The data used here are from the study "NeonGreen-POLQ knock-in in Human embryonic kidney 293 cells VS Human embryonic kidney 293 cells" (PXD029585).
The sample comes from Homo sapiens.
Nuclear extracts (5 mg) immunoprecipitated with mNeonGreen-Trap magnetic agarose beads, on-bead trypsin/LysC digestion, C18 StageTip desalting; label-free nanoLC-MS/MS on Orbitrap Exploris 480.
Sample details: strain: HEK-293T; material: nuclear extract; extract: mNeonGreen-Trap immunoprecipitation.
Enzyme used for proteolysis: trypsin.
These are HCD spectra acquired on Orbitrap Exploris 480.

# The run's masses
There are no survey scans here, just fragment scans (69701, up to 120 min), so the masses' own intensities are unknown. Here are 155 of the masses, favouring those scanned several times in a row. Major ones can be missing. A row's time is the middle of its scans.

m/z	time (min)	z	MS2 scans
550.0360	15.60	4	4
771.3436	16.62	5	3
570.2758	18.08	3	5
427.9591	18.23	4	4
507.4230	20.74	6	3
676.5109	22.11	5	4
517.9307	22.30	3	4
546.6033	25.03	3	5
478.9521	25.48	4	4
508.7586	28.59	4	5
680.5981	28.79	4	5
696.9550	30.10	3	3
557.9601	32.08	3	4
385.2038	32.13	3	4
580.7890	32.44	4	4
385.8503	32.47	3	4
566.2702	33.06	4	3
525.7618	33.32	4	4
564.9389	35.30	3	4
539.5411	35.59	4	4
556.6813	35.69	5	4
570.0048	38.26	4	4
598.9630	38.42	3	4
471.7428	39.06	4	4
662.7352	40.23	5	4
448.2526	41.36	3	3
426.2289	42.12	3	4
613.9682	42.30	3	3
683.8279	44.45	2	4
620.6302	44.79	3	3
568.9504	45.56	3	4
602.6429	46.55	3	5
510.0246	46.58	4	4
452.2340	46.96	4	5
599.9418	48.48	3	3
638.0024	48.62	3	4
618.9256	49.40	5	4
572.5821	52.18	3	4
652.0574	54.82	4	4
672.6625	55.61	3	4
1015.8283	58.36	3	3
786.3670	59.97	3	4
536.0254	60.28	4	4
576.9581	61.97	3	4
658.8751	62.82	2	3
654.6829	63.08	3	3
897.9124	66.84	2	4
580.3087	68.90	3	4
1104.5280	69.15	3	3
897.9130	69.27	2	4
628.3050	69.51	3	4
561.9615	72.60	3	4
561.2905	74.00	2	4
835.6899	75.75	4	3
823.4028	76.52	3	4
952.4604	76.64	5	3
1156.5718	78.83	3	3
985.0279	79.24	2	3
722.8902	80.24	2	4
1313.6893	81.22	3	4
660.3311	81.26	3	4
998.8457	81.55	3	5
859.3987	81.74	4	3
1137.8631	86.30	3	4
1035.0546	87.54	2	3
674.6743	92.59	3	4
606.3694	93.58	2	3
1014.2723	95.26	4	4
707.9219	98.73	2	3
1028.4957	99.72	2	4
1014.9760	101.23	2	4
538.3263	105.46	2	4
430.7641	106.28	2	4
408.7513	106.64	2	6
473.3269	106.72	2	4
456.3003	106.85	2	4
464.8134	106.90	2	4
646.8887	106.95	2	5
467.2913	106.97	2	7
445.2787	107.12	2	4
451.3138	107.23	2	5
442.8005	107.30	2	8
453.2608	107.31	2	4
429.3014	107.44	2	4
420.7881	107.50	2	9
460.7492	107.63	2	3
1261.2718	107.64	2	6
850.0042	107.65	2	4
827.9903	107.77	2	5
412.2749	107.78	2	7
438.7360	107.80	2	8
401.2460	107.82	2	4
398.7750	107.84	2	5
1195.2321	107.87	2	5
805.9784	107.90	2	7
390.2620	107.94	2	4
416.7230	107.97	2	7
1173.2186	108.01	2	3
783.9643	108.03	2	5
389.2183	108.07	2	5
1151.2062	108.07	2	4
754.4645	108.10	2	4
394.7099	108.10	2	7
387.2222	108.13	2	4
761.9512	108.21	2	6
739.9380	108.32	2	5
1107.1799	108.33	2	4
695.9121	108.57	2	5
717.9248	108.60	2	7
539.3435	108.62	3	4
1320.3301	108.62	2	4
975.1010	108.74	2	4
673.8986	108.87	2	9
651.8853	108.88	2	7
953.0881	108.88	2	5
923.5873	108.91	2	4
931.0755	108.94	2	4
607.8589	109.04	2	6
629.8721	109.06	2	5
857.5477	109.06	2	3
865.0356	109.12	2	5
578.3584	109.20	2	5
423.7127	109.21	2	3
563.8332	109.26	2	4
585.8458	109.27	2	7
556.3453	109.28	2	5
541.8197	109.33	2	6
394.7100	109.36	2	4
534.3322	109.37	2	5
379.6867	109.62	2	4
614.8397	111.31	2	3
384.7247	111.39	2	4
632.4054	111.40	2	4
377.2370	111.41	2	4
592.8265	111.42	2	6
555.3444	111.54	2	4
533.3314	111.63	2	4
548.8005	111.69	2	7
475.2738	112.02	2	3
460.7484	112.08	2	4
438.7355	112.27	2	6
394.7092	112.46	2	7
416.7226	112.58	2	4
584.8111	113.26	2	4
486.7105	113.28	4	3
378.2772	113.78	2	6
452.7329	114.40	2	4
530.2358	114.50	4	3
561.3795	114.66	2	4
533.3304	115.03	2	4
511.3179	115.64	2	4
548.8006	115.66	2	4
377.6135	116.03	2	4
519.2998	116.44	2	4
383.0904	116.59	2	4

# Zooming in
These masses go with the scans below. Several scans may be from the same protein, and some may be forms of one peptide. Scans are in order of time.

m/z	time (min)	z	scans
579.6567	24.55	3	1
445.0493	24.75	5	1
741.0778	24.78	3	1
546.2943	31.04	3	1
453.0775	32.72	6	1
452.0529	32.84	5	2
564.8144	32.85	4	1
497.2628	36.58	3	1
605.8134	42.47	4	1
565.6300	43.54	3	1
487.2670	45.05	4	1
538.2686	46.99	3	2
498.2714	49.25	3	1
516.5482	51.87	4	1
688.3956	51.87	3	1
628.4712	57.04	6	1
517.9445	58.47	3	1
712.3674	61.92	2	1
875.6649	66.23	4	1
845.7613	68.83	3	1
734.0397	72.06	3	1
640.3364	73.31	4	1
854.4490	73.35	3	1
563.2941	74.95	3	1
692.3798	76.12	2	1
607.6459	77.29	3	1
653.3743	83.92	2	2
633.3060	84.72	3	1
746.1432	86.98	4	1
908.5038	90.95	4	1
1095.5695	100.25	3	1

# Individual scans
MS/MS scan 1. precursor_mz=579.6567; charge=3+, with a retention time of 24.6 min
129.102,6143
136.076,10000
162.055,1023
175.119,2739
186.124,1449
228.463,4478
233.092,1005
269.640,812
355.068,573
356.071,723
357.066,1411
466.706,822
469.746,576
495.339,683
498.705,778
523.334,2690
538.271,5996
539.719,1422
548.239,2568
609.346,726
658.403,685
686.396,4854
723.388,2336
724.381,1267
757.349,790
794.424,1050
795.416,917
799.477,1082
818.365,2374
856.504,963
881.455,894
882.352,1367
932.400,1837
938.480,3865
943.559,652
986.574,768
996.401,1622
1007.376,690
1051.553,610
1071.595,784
Candidate sequences:
* RPAVVYIGSAGKPHER - 99%
Marked peaks:
- 175.119: y(1)
- 538.271: y(4)
- 269.640: y(4)++
- 723.388: y(6)
- 794.424: y(7)
- 881.455: y(8)
- 938.480: y(9)
- 469.746: y(9)++
- 1051.553: y(10)
- 523.334: b(5)
- 686.396: b(6)
- 799.477: b(7)
- 856.504: b(8)
- 1071.595: b(11)
- 495.339: a(5)
- 658.403: a(6)
- 186.124: GK internal
- 136.076: immonium Y

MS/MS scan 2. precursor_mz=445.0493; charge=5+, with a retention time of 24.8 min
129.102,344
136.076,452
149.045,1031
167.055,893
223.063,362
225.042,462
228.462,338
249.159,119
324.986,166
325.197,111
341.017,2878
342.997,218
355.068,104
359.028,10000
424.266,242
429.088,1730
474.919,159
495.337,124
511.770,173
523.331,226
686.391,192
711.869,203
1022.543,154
Relative to scan 1, this peptide measures about 484.26 Da heavier. The peaks in common include that scan's b(5) and b(6). Moved by the same mass, divided by the ion's charge: that scan's y(4) to 1022.543 (y(8) here), y(4)++ to 511.770 (y(8)++ here), y(9)++ to 711.869 (y(13)++ here).
Candidate sequences:
* RPAVVYIGSAGKPHERVEQK - 90%
Marked peaks:
- 1022.543: y(8)
- 511.770: y(8)++
- 711.869: y(13)++
- 474.919: y(13)+++
- 325.197: b(3)
- 424.266: b(4)
- 523.331: b(5)
- 686.391: b(6)
- 129.102: y(1)-H2O
- 495.337: a(5)
- 136.076: immonium Y

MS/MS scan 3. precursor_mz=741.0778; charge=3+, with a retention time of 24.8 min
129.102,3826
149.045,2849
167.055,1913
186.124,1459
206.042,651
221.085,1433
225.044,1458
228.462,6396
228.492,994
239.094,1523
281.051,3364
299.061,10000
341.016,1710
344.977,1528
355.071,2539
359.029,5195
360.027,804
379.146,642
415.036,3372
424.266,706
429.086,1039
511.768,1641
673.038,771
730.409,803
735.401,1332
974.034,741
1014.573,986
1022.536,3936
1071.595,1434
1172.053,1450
The same neutral mass as scan 2, at another charge and at about the same time. The peaks in common include that scan's b(4), y(8) and y(8)++.
Candidate sequences:
* RPAVVYIGSAGKPHERVEQK - 90%
Marked peaks:
- 1022.536: y(8)
- 511.768: y(8)++
- 424.266: b(4)
- 1014.573: b(10)
- 1071.595: b(11)
- 974.034: b(18)++
- 129.102: y(1)-H2O
- 735.401: prec-NH3+++

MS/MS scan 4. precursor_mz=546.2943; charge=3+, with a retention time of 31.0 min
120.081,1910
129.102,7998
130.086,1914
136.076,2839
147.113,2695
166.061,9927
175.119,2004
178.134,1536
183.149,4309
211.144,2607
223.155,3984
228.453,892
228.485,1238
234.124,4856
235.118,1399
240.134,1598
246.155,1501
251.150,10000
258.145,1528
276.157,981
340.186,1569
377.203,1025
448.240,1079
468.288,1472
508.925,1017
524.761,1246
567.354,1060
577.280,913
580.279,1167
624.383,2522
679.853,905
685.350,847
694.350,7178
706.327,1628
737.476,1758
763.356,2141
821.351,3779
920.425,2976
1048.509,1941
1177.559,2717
Candidate sequences:
* HPEVYHHLGVVPPR - 90%
Marked peaks:
- 175.119: y(1)
- 468.288: y(4)
- 567.354: y(5)
- 624.383: y(6)
- 737.476: y(7)
- 235.118: b(2)
- 763.356: b(6)
- 136.076: immonium Y

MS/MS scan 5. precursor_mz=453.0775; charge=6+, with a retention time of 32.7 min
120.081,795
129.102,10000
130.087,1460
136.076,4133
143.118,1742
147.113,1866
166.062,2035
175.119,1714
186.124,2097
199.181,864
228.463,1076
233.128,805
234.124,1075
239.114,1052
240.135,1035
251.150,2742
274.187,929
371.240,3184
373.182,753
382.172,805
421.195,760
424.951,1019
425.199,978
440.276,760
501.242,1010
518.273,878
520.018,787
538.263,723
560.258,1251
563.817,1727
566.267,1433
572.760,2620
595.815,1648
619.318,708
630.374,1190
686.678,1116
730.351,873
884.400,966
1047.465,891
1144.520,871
Candidate sequences: unidentified

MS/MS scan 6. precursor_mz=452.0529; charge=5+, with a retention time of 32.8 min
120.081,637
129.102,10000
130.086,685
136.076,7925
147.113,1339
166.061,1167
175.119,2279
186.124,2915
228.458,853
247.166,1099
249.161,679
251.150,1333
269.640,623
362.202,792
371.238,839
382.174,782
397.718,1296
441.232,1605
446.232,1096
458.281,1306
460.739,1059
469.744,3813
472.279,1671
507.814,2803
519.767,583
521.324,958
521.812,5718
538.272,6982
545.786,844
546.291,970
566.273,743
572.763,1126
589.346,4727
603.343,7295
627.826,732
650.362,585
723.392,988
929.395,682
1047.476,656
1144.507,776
Compared with scan 1, this peptide measures about 519.28 Da heavier. Recurring here: scan 1's y(1), y(4), y(4)++, y(6) and y(9)++.
Candidate sequences:
* SYLRRPAVVYIGSAGKPHER - 90%
Marked peaks:
- 175.119: y(1)
- 538.272: y(4)
- 269.640: y(4)++
- 723.392: y(6)
- 362.202: y(6)++
- 397.718: y(7)++
- 441.232: y(8)++
- 469.744: y(9)++
- 472.279: b(8)++
- 521.812: b(9)++
- 603.343: b(10)++
- 460.739: y(9)-H2O++
- 186.124: GK internal
- 136.076: immonium Y

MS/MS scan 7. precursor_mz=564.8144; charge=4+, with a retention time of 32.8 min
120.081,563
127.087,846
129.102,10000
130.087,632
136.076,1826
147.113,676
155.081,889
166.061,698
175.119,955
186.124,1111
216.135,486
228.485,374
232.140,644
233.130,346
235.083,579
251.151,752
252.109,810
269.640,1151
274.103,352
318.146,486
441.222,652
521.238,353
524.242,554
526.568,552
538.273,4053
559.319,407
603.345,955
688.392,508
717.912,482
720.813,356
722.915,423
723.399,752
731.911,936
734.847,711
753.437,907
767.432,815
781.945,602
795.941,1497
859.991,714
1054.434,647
The same neutral mass as scan 6, in a different charge state and at about the same time. Recurring here: scan 6's b(10)++, y(1), y(4), y(4)++ and y(6).
Candidate sequences:
* SYLRRPAVVYIGSAGKPHER - 90%
Marked peaks:
- 175.119: y(1)
- 441.222: y(3)
- 538.273: y(4)
- 269.640: y(4)++
- 723.399: y(6)
- 603.345: b(10)++
- 688.392: b(12)++
- 731.911: b(13)++
- 767.432: b(14)++
- 795.941: b(15)++
- 859.991: b(16)++
- 722.915: b(13)-H2O++
- 136.076: immonium Y

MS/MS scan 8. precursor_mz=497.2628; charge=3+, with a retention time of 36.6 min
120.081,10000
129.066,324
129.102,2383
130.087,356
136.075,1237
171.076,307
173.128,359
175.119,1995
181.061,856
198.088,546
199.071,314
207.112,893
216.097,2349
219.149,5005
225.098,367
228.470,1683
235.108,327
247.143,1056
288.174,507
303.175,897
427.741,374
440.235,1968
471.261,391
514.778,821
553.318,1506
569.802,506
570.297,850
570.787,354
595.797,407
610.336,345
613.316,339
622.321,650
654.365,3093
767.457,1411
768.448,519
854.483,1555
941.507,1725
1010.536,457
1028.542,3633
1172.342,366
Candidate sequences:
* VFSQSSSLTLHQR - 99%
Marked peaks:
- 175.119: y(1)
- 303.175: y(2)
- 440.235: y(3)
- 553.318: y(4)
- 654.365: y(5)
- 767.457: y(6)
- 854.483: y(7)
- 427.741: y(7)++
- 941.507: y(8)
- 471.261: y(8)++
- 1028.542: y(9)
- 514.778: y(9)++
- 622.321: y(11)++
- 247.143: b(2)
- 1010.536: y(9)-H2O
- 569.802: y(10)-H2O++
- 570.297: y(10)-NH3++
- 613.316: y(11)-H2O++
- 219.149: a(2)
- 198.088: SQ-H2O internal
- 207.112: FS-CO internal
- 216.097: SQ internal
- 235.108: FS internal
- 120.081: immonium F

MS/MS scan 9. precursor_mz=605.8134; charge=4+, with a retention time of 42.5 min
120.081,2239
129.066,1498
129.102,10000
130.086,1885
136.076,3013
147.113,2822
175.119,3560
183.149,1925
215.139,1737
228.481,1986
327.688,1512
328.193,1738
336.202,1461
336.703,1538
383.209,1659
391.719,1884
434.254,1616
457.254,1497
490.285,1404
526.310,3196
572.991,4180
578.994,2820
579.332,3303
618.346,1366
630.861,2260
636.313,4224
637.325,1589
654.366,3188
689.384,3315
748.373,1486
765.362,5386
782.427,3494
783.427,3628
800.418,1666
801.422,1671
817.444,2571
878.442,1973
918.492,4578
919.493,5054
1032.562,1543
Candidate sequences:
* KPITEIQDSKDSSLLESDMKR - 90%
Marked peaks:
- 175.119: y(1)
- 434.254: y(3)
- 636.313: y(5)
- 765.362: y(6)
- 878.442: y(7)
- 748.373: y(13)++
Apparently also in the isolation window: QRLQQQLTQAQETLK (3+), giving y(1) 147.113, y(4) 490.285, b(4) 526.310, y(5) 618.346, b(5) 654.366, y(6) 689.384, b(6) 782.427, y(7) 817.444, y(8) 918.492

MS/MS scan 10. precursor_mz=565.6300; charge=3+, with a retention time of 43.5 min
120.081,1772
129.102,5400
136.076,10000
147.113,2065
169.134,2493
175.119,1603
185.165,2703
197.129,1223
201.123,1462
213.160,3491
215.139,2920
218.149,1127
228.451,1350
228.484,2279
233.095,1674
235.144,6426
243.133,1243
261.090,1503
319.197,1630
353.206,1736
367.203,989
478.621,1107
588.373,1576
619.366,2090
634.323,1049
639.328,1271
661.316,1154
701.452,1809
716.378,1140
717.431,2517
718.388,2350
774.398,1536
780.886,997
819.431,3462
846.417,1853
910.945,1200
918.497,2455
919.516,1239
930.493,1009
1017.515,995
Candidate sequences:
* KAFSQFAYLAQHQR - 60%
Marked peaks:
- 175.119: y(1)
- 639.328: y(5)
- 120.081: immonium F
- 136.076: immonium Y

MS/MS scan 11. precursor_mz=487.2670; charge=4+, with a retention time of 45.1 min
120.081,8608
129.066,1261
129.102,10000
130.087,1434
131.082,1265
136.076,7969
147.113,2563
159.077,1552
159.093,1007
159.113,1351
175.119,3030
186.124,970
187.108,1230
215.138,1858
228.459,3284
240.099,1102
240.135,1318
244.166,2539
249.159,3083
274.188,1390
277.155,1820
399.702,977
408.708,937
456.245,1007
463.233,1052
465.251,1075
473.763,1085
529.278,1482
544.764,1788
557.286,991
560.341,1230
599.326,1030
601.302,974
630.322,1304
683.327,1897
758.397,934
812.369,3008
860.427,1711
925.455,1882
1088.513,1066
Candidate sequences:
* LHQHNVSLQLSEATALGK - 90%
Marked peaks:
- 147.113: y(1)
- 159.113: y(3)++
- 560.341: y(6)
- 408.708: b(7)++
- 465.251: b(8)++
- 529.278: b(9)++
- 129.102: y(1)-H2O
- 130.087: y(1)-NH3
- 186.124: y(2)-H2O
- 187.108: y(2)-NH3
- 758.397: y(8)-H2O
- 399.702: b(7)-H2O++
- 456.245: b(8)-H2O++
Apparently also in the isolation window: ASVLYIEGHMNPK (3+), giving b(2) 159.077, y(2) 244.166, y(6) 683.327, y(7) 812.369, y(8) 925.455, y(9) 1088.513

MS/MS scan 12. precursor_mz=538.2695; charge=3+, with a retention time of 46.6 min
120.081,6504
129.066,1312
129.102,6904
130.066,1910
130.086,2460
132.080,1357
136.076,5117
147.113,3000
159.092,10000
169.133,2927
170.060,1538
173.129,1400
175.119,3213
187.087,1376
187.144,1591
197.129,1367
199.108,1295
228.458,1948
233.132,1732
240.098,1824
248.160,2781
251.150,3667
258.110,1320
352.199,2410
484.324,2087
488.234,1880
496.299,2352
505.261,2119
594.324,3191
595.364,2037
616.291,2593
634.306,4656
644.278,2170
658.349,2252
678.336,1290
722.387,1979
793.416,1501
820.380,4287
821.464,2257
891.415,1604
Candidate sequences:
* LHTIEQAWEQETK - 99%
Marked peaks:
- 147.113: y(1)
- 248.160: y(2)
- 505.261: y(4)
- 634.306: y(5)
- 820.380: y(6)
- 891.415: y(7)
- 251.150: b(2)
- 352.199: b(3)
- 594.324: b(5)
- 722.387: b(6)
- 793.416: b(7)
- 129.102: y(1)-H2O
- 130.086: y(1)-NH3
- 488.234: y(4)-NH3
- 616.291: y(5)-H2O
- 240.098: EQ-H2O internal
- 258.110: EQ internal
- 159.092: immonium W

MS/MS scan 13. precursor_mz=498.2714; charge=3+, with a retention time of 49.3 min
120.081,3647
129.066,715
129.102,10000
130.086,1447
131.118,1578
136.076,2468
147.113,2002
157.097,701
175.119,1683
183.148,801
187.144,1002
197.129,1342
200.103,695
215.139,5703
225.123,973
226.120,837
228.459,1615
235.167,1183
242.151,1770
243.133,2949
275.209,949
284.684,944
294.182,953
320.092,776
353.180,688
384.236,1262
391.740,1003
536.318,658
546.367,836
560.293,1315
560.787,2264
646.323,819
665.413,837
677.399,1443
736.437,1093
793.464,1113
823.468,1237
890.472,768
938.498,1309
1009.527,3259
Candidate sequences:
* LELQADSSLNKFK - 99%
Marked peaks:
- 147.113: y(1)
- 294.182: y(2)
- 536.318: y(4)
- 736.437: y(6)
- 823.468: y(7)
- 938.498: y(8)
- 1009.527: y(9)
- 243.133: b(2)
- 129.102: y(1)-H2O
- 130.086: y(1)-NH3
- 560.293: y(10)-H2O++
- 560.787: y(10)-NH3++
- 225.123: b(2)-H2O
- 215.139: a(2)
- 200.103: QA internal
- 242.151: LQ internal
- 120.081: immonium F
Apparently also in the isolation window: LNRLPAAGVGDM(ox)VMATVKK (4+), giving y(2) 275.209, b(3) 384.236, b(6) 665.413, y(6) 677.399, b(8) 793.464

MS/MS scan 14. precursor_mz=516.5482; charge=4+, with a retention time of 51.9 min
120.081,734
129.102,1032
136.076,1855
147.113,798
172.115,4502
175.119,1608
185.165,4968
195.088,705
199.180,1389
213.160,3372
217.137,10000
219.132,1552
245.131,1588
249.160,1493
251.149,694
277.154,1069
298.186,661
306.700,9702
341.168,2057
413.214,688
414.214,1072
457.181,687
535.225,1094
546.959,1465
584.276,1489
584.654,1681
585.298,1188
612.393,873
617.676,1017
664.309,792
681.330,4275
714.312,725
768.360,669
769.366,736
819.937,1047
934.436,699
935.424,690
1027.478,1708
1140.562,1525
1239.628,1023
Candidate sequences:
* VLVIGATNRPDSLDPALRR - 90%
Marked peaks:
- 175.119: y(1)
- 612.393: y(5)
- 306.700: y(5)++
- 819.937: y(15)++
- 546.959: y(15)+++
- 584.654: y(16)+++
- 617.676: y(17)+++
- 213.160: b(2)
- 298.186: y(5)-NH3++
- 185.165: a(2)

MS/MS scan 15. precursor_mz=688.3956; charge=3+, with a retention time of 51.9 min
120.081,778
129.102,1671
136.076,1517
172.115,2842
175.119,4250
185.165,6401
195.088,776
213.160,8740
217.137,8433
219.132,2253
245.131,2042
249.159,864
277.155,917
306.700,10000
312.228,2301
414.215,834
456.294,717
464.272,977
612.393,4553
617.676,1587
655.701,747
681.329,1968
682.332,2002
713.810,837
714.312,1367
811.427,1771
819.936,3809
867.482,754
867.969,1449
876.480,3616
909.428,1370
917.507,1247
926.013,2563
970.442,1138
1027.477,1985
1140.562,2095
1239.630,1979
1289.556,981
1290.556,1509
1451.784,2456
Same neutral mass as scan 14, in a different charge state and at about the same time. The peaks in common include scan 14's b(2), y(1), y(5), y(5)++, y(15)++ and y(17)+++.
Candidate sequences:
* VLVIGATNRPDSLDPALRR - 90%
Marked peaks:
- 175.119: y(1)
- 612.393: y(5)
- 306.700: y(5)++
- 464.272: y(8)++
- 819.936: y(15)++
- 876.480: y(16)++
- 926.013: y(17)++
- 617.676: y(17)+++
- 213.160: b(2)
- 312.228: b(3)
- 1451.784: b(14)
- 811.427: y(15)-NH3++
- 867.969: y(16)-NH3++
- 917.507: y(17)-NH3++
- 185.165: a(2)

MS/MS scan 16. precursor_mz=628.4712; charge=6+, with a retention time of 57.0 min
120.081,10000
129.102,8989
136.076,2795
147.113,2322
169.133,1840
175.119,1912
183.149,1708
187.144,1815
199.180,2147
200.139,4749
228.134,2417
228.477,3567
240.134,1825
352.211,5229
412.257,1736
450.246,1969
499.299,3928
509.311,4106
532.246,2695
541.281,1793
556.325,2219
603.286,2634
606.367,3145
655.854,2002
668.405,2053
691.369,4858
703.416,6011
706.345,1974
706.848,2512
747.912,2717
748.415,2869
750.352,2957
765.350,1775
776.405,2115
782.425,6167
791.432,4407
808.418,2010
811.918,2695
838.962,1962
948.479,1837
Candidate sequences:
* ILEHMPVSNQKPDTDEAEDPEKMLANFESGKHK with an M+1 precursor - 50%
Marked peaks:
- 147.113: y(1)
- 556.325: y(5)
- 808.418: y(14)++
- 129.102: y(1)-H2O
- 199.180: a(2)
- 120.081: immonium F

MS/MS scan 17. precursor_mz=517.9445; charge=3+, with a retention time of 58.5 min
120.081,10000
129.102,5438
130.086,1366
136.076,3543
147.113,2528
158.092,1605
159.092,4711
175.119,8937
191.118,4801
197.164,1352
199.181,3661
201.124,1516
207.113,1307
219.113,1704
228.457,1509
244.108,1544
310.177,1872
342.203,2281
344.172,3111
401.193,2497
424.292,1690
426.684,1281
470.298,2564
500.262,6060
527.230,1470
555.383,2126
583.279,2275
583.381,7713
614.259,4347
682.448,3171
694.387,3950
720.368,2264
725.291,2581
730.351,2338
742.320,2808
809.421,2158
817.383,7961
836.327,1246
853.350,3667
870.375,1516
Candidate sequences:
* KLLDLVQQSCNYK - 99%
Marked peaks:
- 147.113: y(1)
- 310.177: y(2)
- 527.230: y(4)
- 614.259: y(5)
- 742.320: y(6)
- 870.375: y(7)
- 470.298: b(4)
- 583.381: b(5)
- 682.448: b(6)
- 129.102: y(1)-H2O
- 130.086: y(1)-NH3
- 725.291: y(6)-NH3
- 853.350: y(7)-NH3
- 426.684: y(7)-H2O++
- 555.383: a(5)
- 342.203: LLD internal
- 136.076: immonium Y

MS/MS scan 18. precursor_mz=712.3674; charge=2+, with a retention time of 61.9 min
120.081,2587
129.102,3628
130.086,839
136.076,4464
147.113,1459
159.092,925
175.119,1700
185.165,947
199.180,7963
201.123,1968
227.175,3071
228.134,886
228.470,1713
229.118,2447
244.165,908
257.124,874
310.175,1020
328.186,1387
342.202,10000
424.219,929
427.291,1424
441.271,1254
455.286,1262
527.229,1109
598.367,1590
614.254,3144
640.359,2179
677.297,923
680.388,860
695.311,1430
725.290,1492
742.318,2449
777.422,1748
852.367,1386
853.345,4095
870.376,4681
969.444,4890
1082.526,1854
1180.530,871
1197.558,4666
Compared with scan 17, this peptide measures about 128.09 Da lighter. Shared peaks include scan 17's y(1), y(2), y(4), y(5), y(6) and y(7). Moved by the same mass: that scan's b(4) to 342.202 (b(3) here), b(5) to 455.286 (b(4) here).
Candidate sequences:
* LLDLVQQSCNYK - 99%
Marked peaks:
- 147.113: y(1)
- 310.175: y(2)
- 424.219: y(3)
- 527.229: y(4)
- 614.254: y(5)
- 742.318: y(6)
- 870.376: y(7)
- 969.444: y(8)
- 1082.526: y(9)
- 1197.558: y(10)
- 227.175: b(2)
- 342.202: b(3)
- 455.286: b(4)
- 129.102: y(1)-H2O
- 130.086: y(1)-NH3
- 725.290: y(6)-NH3
- 852.367: y(7)-H2O
- 853.345: y(7)-NH3
- 1180.530: y(10)-NH3
- 199.180: a(2)
- 427.291: a(4)
- 201.123: LD-CO internal
- 228.134: VQ internal
- 229.118: LD internal
- 257.124: QQ internal
- 328.186: DLV internal
- 441.271: LDLV internal
- 136.076: immonium Y

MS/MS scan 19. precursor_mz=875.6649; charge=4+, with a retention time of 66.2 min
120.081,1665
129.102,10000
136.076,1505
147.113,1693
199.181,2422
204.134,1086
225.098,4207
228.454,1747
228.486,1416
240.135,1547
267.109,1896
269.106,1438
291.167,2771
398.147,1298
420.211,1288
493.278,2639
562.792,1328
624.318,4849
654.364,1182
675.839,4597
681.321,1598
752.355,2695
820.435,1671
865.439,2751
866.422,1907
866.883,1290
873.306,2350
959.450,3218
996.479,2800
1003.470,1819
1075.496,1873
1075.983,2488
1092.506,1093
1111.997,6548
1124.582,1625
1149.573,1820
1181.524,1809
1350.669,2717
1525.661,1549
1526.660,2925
Candidate sequences:
* ILEHMPVSNQKPDTDEAEDPEKMLANFESGK - 99%
Marked peaks:
- 147.113: y(1)
- 204.134: y(2)
- 291.167: y(3)
- 420.211: y(4)
- 681.321: y(6)
- 752.355: y(7)
- 865.439: y(8)
- 996.479: y(9)
- 1124.582: y(10)
- 562.792: y(10)++
- 1350.669: y(12)
- 675.839: y(12)++
- 1111.997: y(20)++
- 959.450: y(26)+++
- 493.278: b(4)
- 624.318: b(5)
- 820.435: b(7)
- 1149.573: b(10)
- 1075.496: b(19)++
- 129.102: y(1)-H2O
- 199.181: a(2)
- 267.109: EH internal
- 269.106: HM internal
- 398.147: EHM internal
- 120.081: immonium F

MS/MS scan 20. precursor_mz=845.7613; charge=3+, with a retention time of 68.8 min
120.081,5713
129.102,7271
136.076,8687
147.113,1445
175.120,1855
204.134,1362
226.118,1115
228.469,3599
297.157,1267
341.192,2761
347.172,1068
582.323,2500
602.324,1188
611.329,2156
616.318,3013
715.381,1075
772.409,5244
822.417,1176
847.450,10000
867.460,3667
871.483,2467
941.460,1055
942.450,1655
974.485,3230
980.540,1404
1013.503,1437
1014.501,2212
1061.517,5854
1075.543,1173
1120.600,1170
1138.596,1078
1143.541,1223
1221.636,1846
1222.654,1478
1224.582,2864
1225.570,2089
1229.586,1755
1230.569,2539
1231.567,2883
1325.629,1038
Candidate sequences:
* SARGPAIGIDLGTTYSCVGVFQHGK with an M+1 precursor - 90%
Marked peaks:
- 147.113: y(1)
- 204.134: y(2)
- 341.192: y(3)
- 616.318: y(5)
- 715.381: y(6)
- 772.409: y(7)
- 871.483: y(8)
- 974.485: y(9)
- 1061.517: y(10)
- 1224.582: y(11)
- 1325.629: y(12)
- 941.460: y(18)++
- 129.102: y(1)-H2O
- 226.118: GPA internal
- 120.081: immonium F
- 136.076: immonium Y

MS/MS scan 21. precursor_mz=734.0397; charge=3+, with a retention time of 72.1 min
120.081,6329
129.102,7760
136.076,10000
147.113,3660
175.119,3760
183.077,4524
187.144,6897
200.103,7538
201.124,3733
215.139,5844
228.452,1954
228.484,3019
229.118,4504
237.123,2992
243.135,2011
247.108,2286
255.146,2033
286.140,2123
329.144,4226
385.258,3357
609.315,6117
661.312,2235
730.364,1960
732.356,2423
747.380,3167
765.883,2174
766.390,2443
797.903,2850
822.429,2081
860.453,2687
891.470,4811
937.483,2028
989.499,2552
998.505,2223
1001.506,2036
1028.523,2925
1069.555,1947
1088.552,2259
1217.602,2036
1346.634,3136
Candidate sequences:
* AQEVELALEEVEKAGEEQAK - 99%
Marked peaks:
- 147.113: y(1)
- 661.312: y(6)
- 732.356: y(7)
- 860.453: y(8)
- 989.499: y(9)
- 1088.552: y(10)
- 1217.602: y(11)
- 609.315: y(11)++
- 1346.634: y(12)
- 730.364: y(13)++
- 765.883: y(14)++
- 822.429: y(15)++
- 200.103: b(2)
- 329.144: b(3)
- 129.102: y(1)-H2O
- 201.124: y(2)-NH3
- 183.077: b(2)-NH3
- 766.390: y(14)++ iso1

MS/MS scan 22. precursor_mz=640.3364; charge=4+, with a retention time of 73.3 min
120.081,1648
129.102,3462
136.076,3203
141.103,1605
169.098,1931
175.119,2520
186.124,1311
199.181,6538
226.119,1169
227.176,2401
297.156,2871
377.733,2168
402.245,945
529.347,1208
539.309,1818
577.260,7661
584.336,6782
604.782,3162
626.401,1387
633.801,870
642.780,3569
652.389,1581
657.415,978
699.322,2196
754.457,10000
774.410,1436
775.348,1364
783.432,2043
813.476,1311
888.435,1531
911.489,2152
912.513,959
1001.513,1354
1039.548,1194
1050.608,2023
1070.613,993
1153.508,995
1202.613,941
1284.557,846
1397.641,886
Candidate sequences:
* LILSSKDDEIIEYQQMLHNLR - 99%
Marked peaks:
- 175.119: y(1)
- 402.245: y(3)
- 539.309: y(4)
- 652.389: y(5)
- 783.432: y(6)
- 911.489: y(7)
- 1039.548: y(8)
- 1202.613: y(9)
- 227.176: b(2)
- 1001.513: b(9)
- 199.181: a(2)
- 136.076: immonium Y

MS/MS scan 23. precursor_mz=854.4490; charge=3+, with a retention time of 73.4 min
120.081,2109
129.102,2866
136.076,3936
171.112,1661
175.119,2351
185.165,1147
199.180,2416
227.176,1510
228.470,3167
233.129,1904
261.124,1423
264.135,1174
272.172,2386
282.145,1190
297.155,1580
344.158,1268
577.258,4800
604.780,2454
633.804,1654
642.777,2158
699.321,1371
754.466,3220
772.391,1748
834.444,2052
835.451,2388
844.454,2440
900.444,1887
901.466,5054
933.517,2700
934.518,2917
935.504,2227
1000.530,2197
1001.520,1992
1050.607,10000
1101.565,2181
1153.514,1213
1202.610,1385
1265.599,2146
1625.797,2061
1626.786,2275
Candidate sequences:
* LILSSKDDEIIEYQQMLHNLR with an M+3 precursor - 65%
Marked peaks:
- 175.119: y(1)
- 1202.610: y(9)
- 901.466: y(14)++
- 227.176: b(2)
- 1001.520: b(9)
- 199.180: a(2)
- 136.076: immonium Y

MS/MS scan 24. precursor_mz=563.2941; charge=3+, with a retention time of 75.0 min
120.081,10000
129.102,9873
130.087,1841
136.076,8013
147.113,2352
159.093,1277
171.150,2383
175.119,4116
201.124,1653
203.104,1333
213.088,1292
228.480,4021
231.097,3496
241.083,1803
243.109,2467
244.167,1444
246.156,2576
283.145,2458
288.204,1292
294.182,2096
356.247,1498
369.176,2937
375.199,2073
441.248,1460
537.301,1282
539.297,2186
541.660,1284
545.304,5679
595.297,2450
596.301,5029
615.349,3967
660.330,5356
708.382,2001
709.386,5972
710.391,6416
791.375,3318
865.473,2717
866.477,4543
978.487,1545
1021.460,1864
Candidate sequences:
* VVNQLLTEMDGLEAR - 99%
Marked peaks:
- 175.119: y(1)
- 246.156: y(2)
- 375.199: y(3)
- 545.304: y(5)
- 660.330: y(6)
- 791.375: y(7)
- 1021.460: y(9)
- 441.248: b(4)
- 537.301: b(5)-NH3
- 171.150: a(2)

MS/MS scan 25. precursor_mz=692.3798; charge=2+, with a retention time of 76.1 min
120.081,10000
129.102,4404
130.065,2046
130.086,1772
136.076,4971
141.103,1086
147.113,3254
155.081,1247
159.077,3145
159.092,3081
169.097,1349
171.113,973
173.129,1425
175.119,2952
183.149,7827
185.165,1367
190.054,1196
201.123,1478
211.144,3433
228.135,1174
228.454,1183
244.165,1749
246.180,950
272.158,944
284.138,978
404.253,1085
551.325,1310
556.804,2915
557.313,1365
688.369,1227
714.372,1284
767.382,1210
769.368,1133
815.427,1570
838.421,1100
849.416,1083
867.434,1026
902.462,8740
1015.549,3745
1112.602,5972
Candidate sequences:
* TGLPLSTYFSAVK - 99%
Marked peaks:
- 147.113: y(1)
- 246.180: y(2)
- 404.253: y(4)
- 551.325: y(5)
- 714.372: y(6)
- 815.427: y(7)
- 902.462: y(8)
- 1015.549: y(9)
- 1112.602: y(10)
- 556.804: y(10)++
- 159.077: b(2)
- 272.158: b(3)
- 129.102: y(1)-H2O
- 130.086: y(1)-NH3
- 244.165: a(3)
- 171.113: GL internal
- 173.129: LS-CO internal
- 183.149: LP-CO internal
- 201.123: LS internal
- 211.144: LP internal
- 120.081: immonium F
- 136.076: immonium Y

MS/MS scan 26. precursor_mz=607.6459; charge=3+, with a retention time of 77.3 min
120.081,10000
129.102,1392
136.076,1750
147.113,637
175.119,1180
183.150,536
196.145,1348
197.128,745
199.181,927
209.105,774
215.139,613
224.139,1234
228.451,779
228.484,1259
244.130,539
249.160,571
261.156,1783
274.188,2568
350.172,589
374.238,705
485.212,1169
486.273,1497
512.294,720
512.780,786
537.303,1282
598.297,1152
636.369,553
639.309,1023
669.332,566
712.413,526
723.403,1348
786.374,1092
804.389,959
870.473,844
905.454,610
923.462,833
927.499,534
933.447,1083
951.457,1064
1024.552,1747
Candidate sequences:
* ELEREFFFSVYINK - 99%
Marked peaks:
- 147.113: y(1)
- 261.156: y(2)
- 374.238: y(3)
- 537.303: y(4)
- 636.369: y(5)
- 723.403: y(6)
- 870.473: y(7)
- 804.389: b(6)
- 951.457: b(7)
- 129.102: y(1)-H2O
- 244.130: y(2)-NH3
- 639.309: b(5)-H2O
- 786.374: b(6)-H2O
- 933.447: b(7)-H2O
- 215.139: a(2)
- 923.462: a(7)
- 350.172: SVY internal
- 120.081: immonium F
- 136.076: immonium Y

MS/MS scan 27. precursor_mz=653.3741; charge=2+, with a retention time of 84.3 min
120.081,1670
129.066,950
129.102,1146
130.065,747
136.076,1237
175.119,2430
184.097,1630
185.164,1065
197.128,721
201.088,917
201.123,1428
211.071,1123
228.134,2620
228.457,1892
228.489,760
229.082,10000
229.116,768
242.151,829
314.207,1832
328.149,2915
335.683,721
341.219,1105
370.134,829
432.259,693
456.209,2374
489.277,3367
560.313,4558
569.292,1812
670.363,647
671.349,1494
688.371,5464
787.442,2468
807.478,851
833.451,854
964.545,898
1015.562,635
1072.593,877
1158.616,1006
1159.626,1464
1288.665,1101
Candidate sequences: unknown

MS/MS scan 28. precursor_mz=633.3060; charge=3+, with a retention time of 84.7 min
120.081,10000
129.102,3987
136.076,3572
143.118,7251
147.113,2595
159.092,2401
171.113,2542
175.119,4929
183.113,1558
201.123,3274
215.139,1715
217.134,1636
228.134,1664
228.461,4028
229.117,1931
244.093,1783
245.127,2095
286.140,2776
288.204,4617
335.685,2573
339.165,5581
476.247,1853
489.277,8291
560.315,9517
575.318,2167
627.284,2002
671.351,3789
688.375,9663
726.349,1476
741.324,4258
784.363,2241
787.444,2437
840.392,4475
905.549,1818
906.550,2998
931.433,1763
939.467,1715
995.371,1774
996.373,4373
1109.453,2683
Candidate sequences:
* GIDIQDVSMVVNYDMAK - 90%
Marked peaks:
- 147.113: y(1)
- 627.284: y(5)
- 741.324: y(6)
- 840.392: y(7)
- 939.467: y(8)
- 171.113: b(2)
- 286.140: b(3)
- 129.102: y(1)-H2O
- 201.123: y(2)-NH3
- 143.118: a(2)
- 136.076: immonium Y

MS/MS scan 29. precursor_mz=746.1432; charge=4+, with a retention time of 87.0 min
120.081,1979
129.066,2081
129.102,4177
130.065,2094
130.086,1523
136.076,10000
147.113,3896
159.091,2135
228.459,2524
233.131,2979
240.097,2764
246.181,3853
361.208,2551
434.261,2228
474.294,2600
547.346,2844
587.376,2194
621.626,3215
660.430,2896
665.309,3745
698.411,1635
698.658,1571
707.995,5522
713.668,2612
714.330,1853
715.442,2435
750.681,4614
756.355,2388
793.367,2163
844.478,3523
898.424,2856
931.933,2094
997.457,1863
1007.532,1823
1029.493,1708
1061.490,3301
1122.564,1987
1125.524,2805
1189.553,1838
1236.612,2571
Candidate sequences:
* EIMKVDPDDLPRQEELADNLLISLSK - 60%
Marked peaks:
- 147.113: y(1)
- 434.261: y(4)
- 547.346: y(5)
- 660.430: y(6)
- 898.424: b(15)++
- 129.102: y(1)-H2O
- 130.086: y(1)-NH3

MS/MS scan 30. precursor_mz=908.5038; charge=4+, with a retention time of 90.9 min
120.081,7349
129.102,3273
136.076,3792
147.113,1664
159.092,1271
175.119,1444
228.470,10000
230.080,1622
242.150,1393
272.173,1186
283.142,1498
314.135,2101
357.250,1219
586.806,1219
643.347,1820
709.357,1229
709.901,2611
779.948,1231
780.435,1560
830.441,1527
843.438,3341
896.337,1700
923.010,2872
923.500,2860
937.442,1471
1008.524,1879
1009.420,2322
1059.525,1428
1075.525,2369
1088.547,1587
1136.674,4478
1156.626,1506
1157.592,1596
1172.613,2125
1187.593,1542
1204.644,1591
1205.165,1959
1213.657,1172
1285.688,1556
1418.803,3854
Candidate sequences:
* ELSLTKEEELLFLQLPDTLPGQPPTQDIKPIK - 90%
Marked peaks:
- 147.113: y(1)
- 357.250: y(3)
- 1136.674: y(10)
- 1418.803: y(13)
- 709.901: y(13)++
- 923.010: y(17)++
- 1059.525: b(9)
- 1172.613: b(10)
- 586.806: b(10)++
- 1285.688: b(11)
- 643.347: b(11)++
- 129.102: y(1)-H2O
- 283.142: PGQ internal
- 314.135: PDT internal
- 120.081: immonium F

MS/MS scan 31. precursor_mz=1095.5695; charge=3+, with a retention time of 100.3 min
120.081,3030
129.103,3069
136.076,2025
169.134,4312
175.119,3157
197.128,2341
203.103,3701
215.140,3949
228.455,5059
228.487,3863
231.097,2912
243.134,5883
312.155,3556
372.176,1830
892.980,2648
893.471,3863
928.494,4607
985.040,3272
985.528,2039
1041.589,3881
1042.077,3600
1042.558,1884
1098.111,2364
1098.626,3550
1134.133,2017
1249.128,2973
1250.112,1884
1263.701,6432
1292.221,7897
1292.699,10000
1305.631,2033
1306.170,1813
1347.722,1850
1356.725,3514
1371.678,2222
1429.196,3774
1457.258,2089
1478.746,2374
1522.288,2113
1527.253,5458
Candidate sequences:
* IEESDQGPYAIILAPTRELAQQIEEETIK - 90%
Marked peaks:
- 892.980: y(15)++
- 928.494: y(16)++
- 985.040: y(17)++
- 1041.589: y(18)++
- 1098.111: y(19)++
- 1263.701: y(22)++
- 1292.221: y(23)++
- 1457.258: y(26)++
- 243.134: b(2)
- 372.176: b(3)
- 129.103: y(1)-H2O
- 1347.722: y(24)-NH3++
- 215.140: a(2)
- 136.076: immonium Y

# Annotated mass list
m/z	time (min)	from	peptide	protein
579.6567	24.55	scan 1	RPAVVYIGSAGKPHER	DDX23
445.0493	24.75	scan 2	RPAVVYIGSAGKPHERVEQK	DDX23
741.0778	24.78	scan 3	RPAVVYIGSAGKPHERVEQK	DDX23
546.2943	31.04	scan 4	HPEVYHHLGVVPPR	NVL
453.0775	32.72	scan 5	no label	-
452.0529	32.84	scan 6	SYLRRPAVVYIGSAGKPHER	DDX23
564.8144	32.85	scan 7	SYLRRPAVVYIGSAGKPHER	DDX23
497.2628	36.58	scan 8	VFSQSSSLTLHQR	ZNF570
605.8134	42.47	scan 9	KPITEIQDSKDSSLLESDMKR	NVL
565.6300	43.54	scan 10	KAFSQFAYLAQHQR (uncertain)	ZNF570, if the peptide is right
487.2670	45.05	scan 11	LHQHNVSLQLSEATALGK	CEP290
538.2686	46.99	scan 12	LHTIEQAWEQETK	CEP290
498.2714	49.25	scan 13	LELQADSSLNKFK	CEP290
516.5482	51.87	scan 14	VLVIGATNRPDSLDPALRR	NVL
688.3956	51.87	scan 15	VLVIGATNRPDSLDPALRR	NVL
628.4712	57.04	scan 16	ILEHMPVSNQKPDTDEAEDPEKMLANFESGKHK with an M+1 precursor (uncertain)	DDX23, if the peptide is right
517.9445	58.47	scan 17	KLLDLVQQSCNYK	SNU13
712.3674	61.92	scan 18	LLDLVQQSCNYK	SNU13
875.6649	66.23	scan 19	ILEHMPVSNQKPDTDEAEDPEKMLANFESGK	DDX23
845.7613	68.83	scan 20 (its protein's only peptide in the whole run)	SARGPAIGIDLGTTYSCVGVFQHGK with an M+1 precursor	HSPA2 (rests on one peptide)
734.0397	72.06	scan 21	AQEVELALEEVEKAGEEQAK	CEP290
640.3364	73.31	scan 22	LILSSKDDEIIEYQQMLHNLR	CEP290
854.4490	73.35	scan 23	LILSSKDDEIIEYQQMLHNLR with an M+3 precursor (uncertain)	CEP290, if the peptide is right
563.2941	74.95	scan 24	VVNQLLTEMDGLEAR	NVL
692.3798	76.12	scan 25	TGLPLSTYFSAVK	GK (or a close relative)
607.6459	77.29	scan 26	ELEREFFFSVYINK	HOXA11
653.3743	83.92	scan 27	no label	-
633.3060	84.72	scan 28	GIDIQDVSMVVNYDMAK	DDX23
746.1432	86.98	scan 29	EIMKVDPDDLPRQEELADNLLISLSK (uncertain)	CEP290, if the peptide is right
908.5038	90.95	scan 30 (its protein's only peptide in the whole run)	ELSLTKEEELLFLQLPDTLPGQPPTQDIKPIK	POLR3D (rests on one peptide)
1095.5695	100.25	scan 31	IEESDQGPYAIILAPTRELAQQIEEETIK	DDX23

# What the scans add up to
- Scans 1, 2, 3, 6, 7, 19, 28 and 31: 6 peptides of Probable ATP-dependent RNA helicase DDX23 (DDX23, Q9BUQ8). These scans cover residues 462-490, 566-596, 619-642 and 727-743 of its 820 residues. Scan 16 may belong here too.
- Scans 4, 9, 14, 15 and 24: 4 peptides of Nuclear valosin-containing protein-like (NVL, O15381). These scans cover residues 199-219, 286-299, 404-422 and 701-715 of its 856 residues.
- Scans 11, 12, 13, 21 and 22: 5 peptides of Centrosomal protein of 290 kDa (CEP290, O15078). These scans cover residues 63-82, 315-335, 1021-1033, 1203-1220 and 1588-1600 of its 2479 residues. Scans 23 and 29 may belong here too.
- Scans 17 and 18: 2 peptides of NHP2-like protein 1 (SNU13, P55769). These scans cover residues 21-33 of its 128 residues.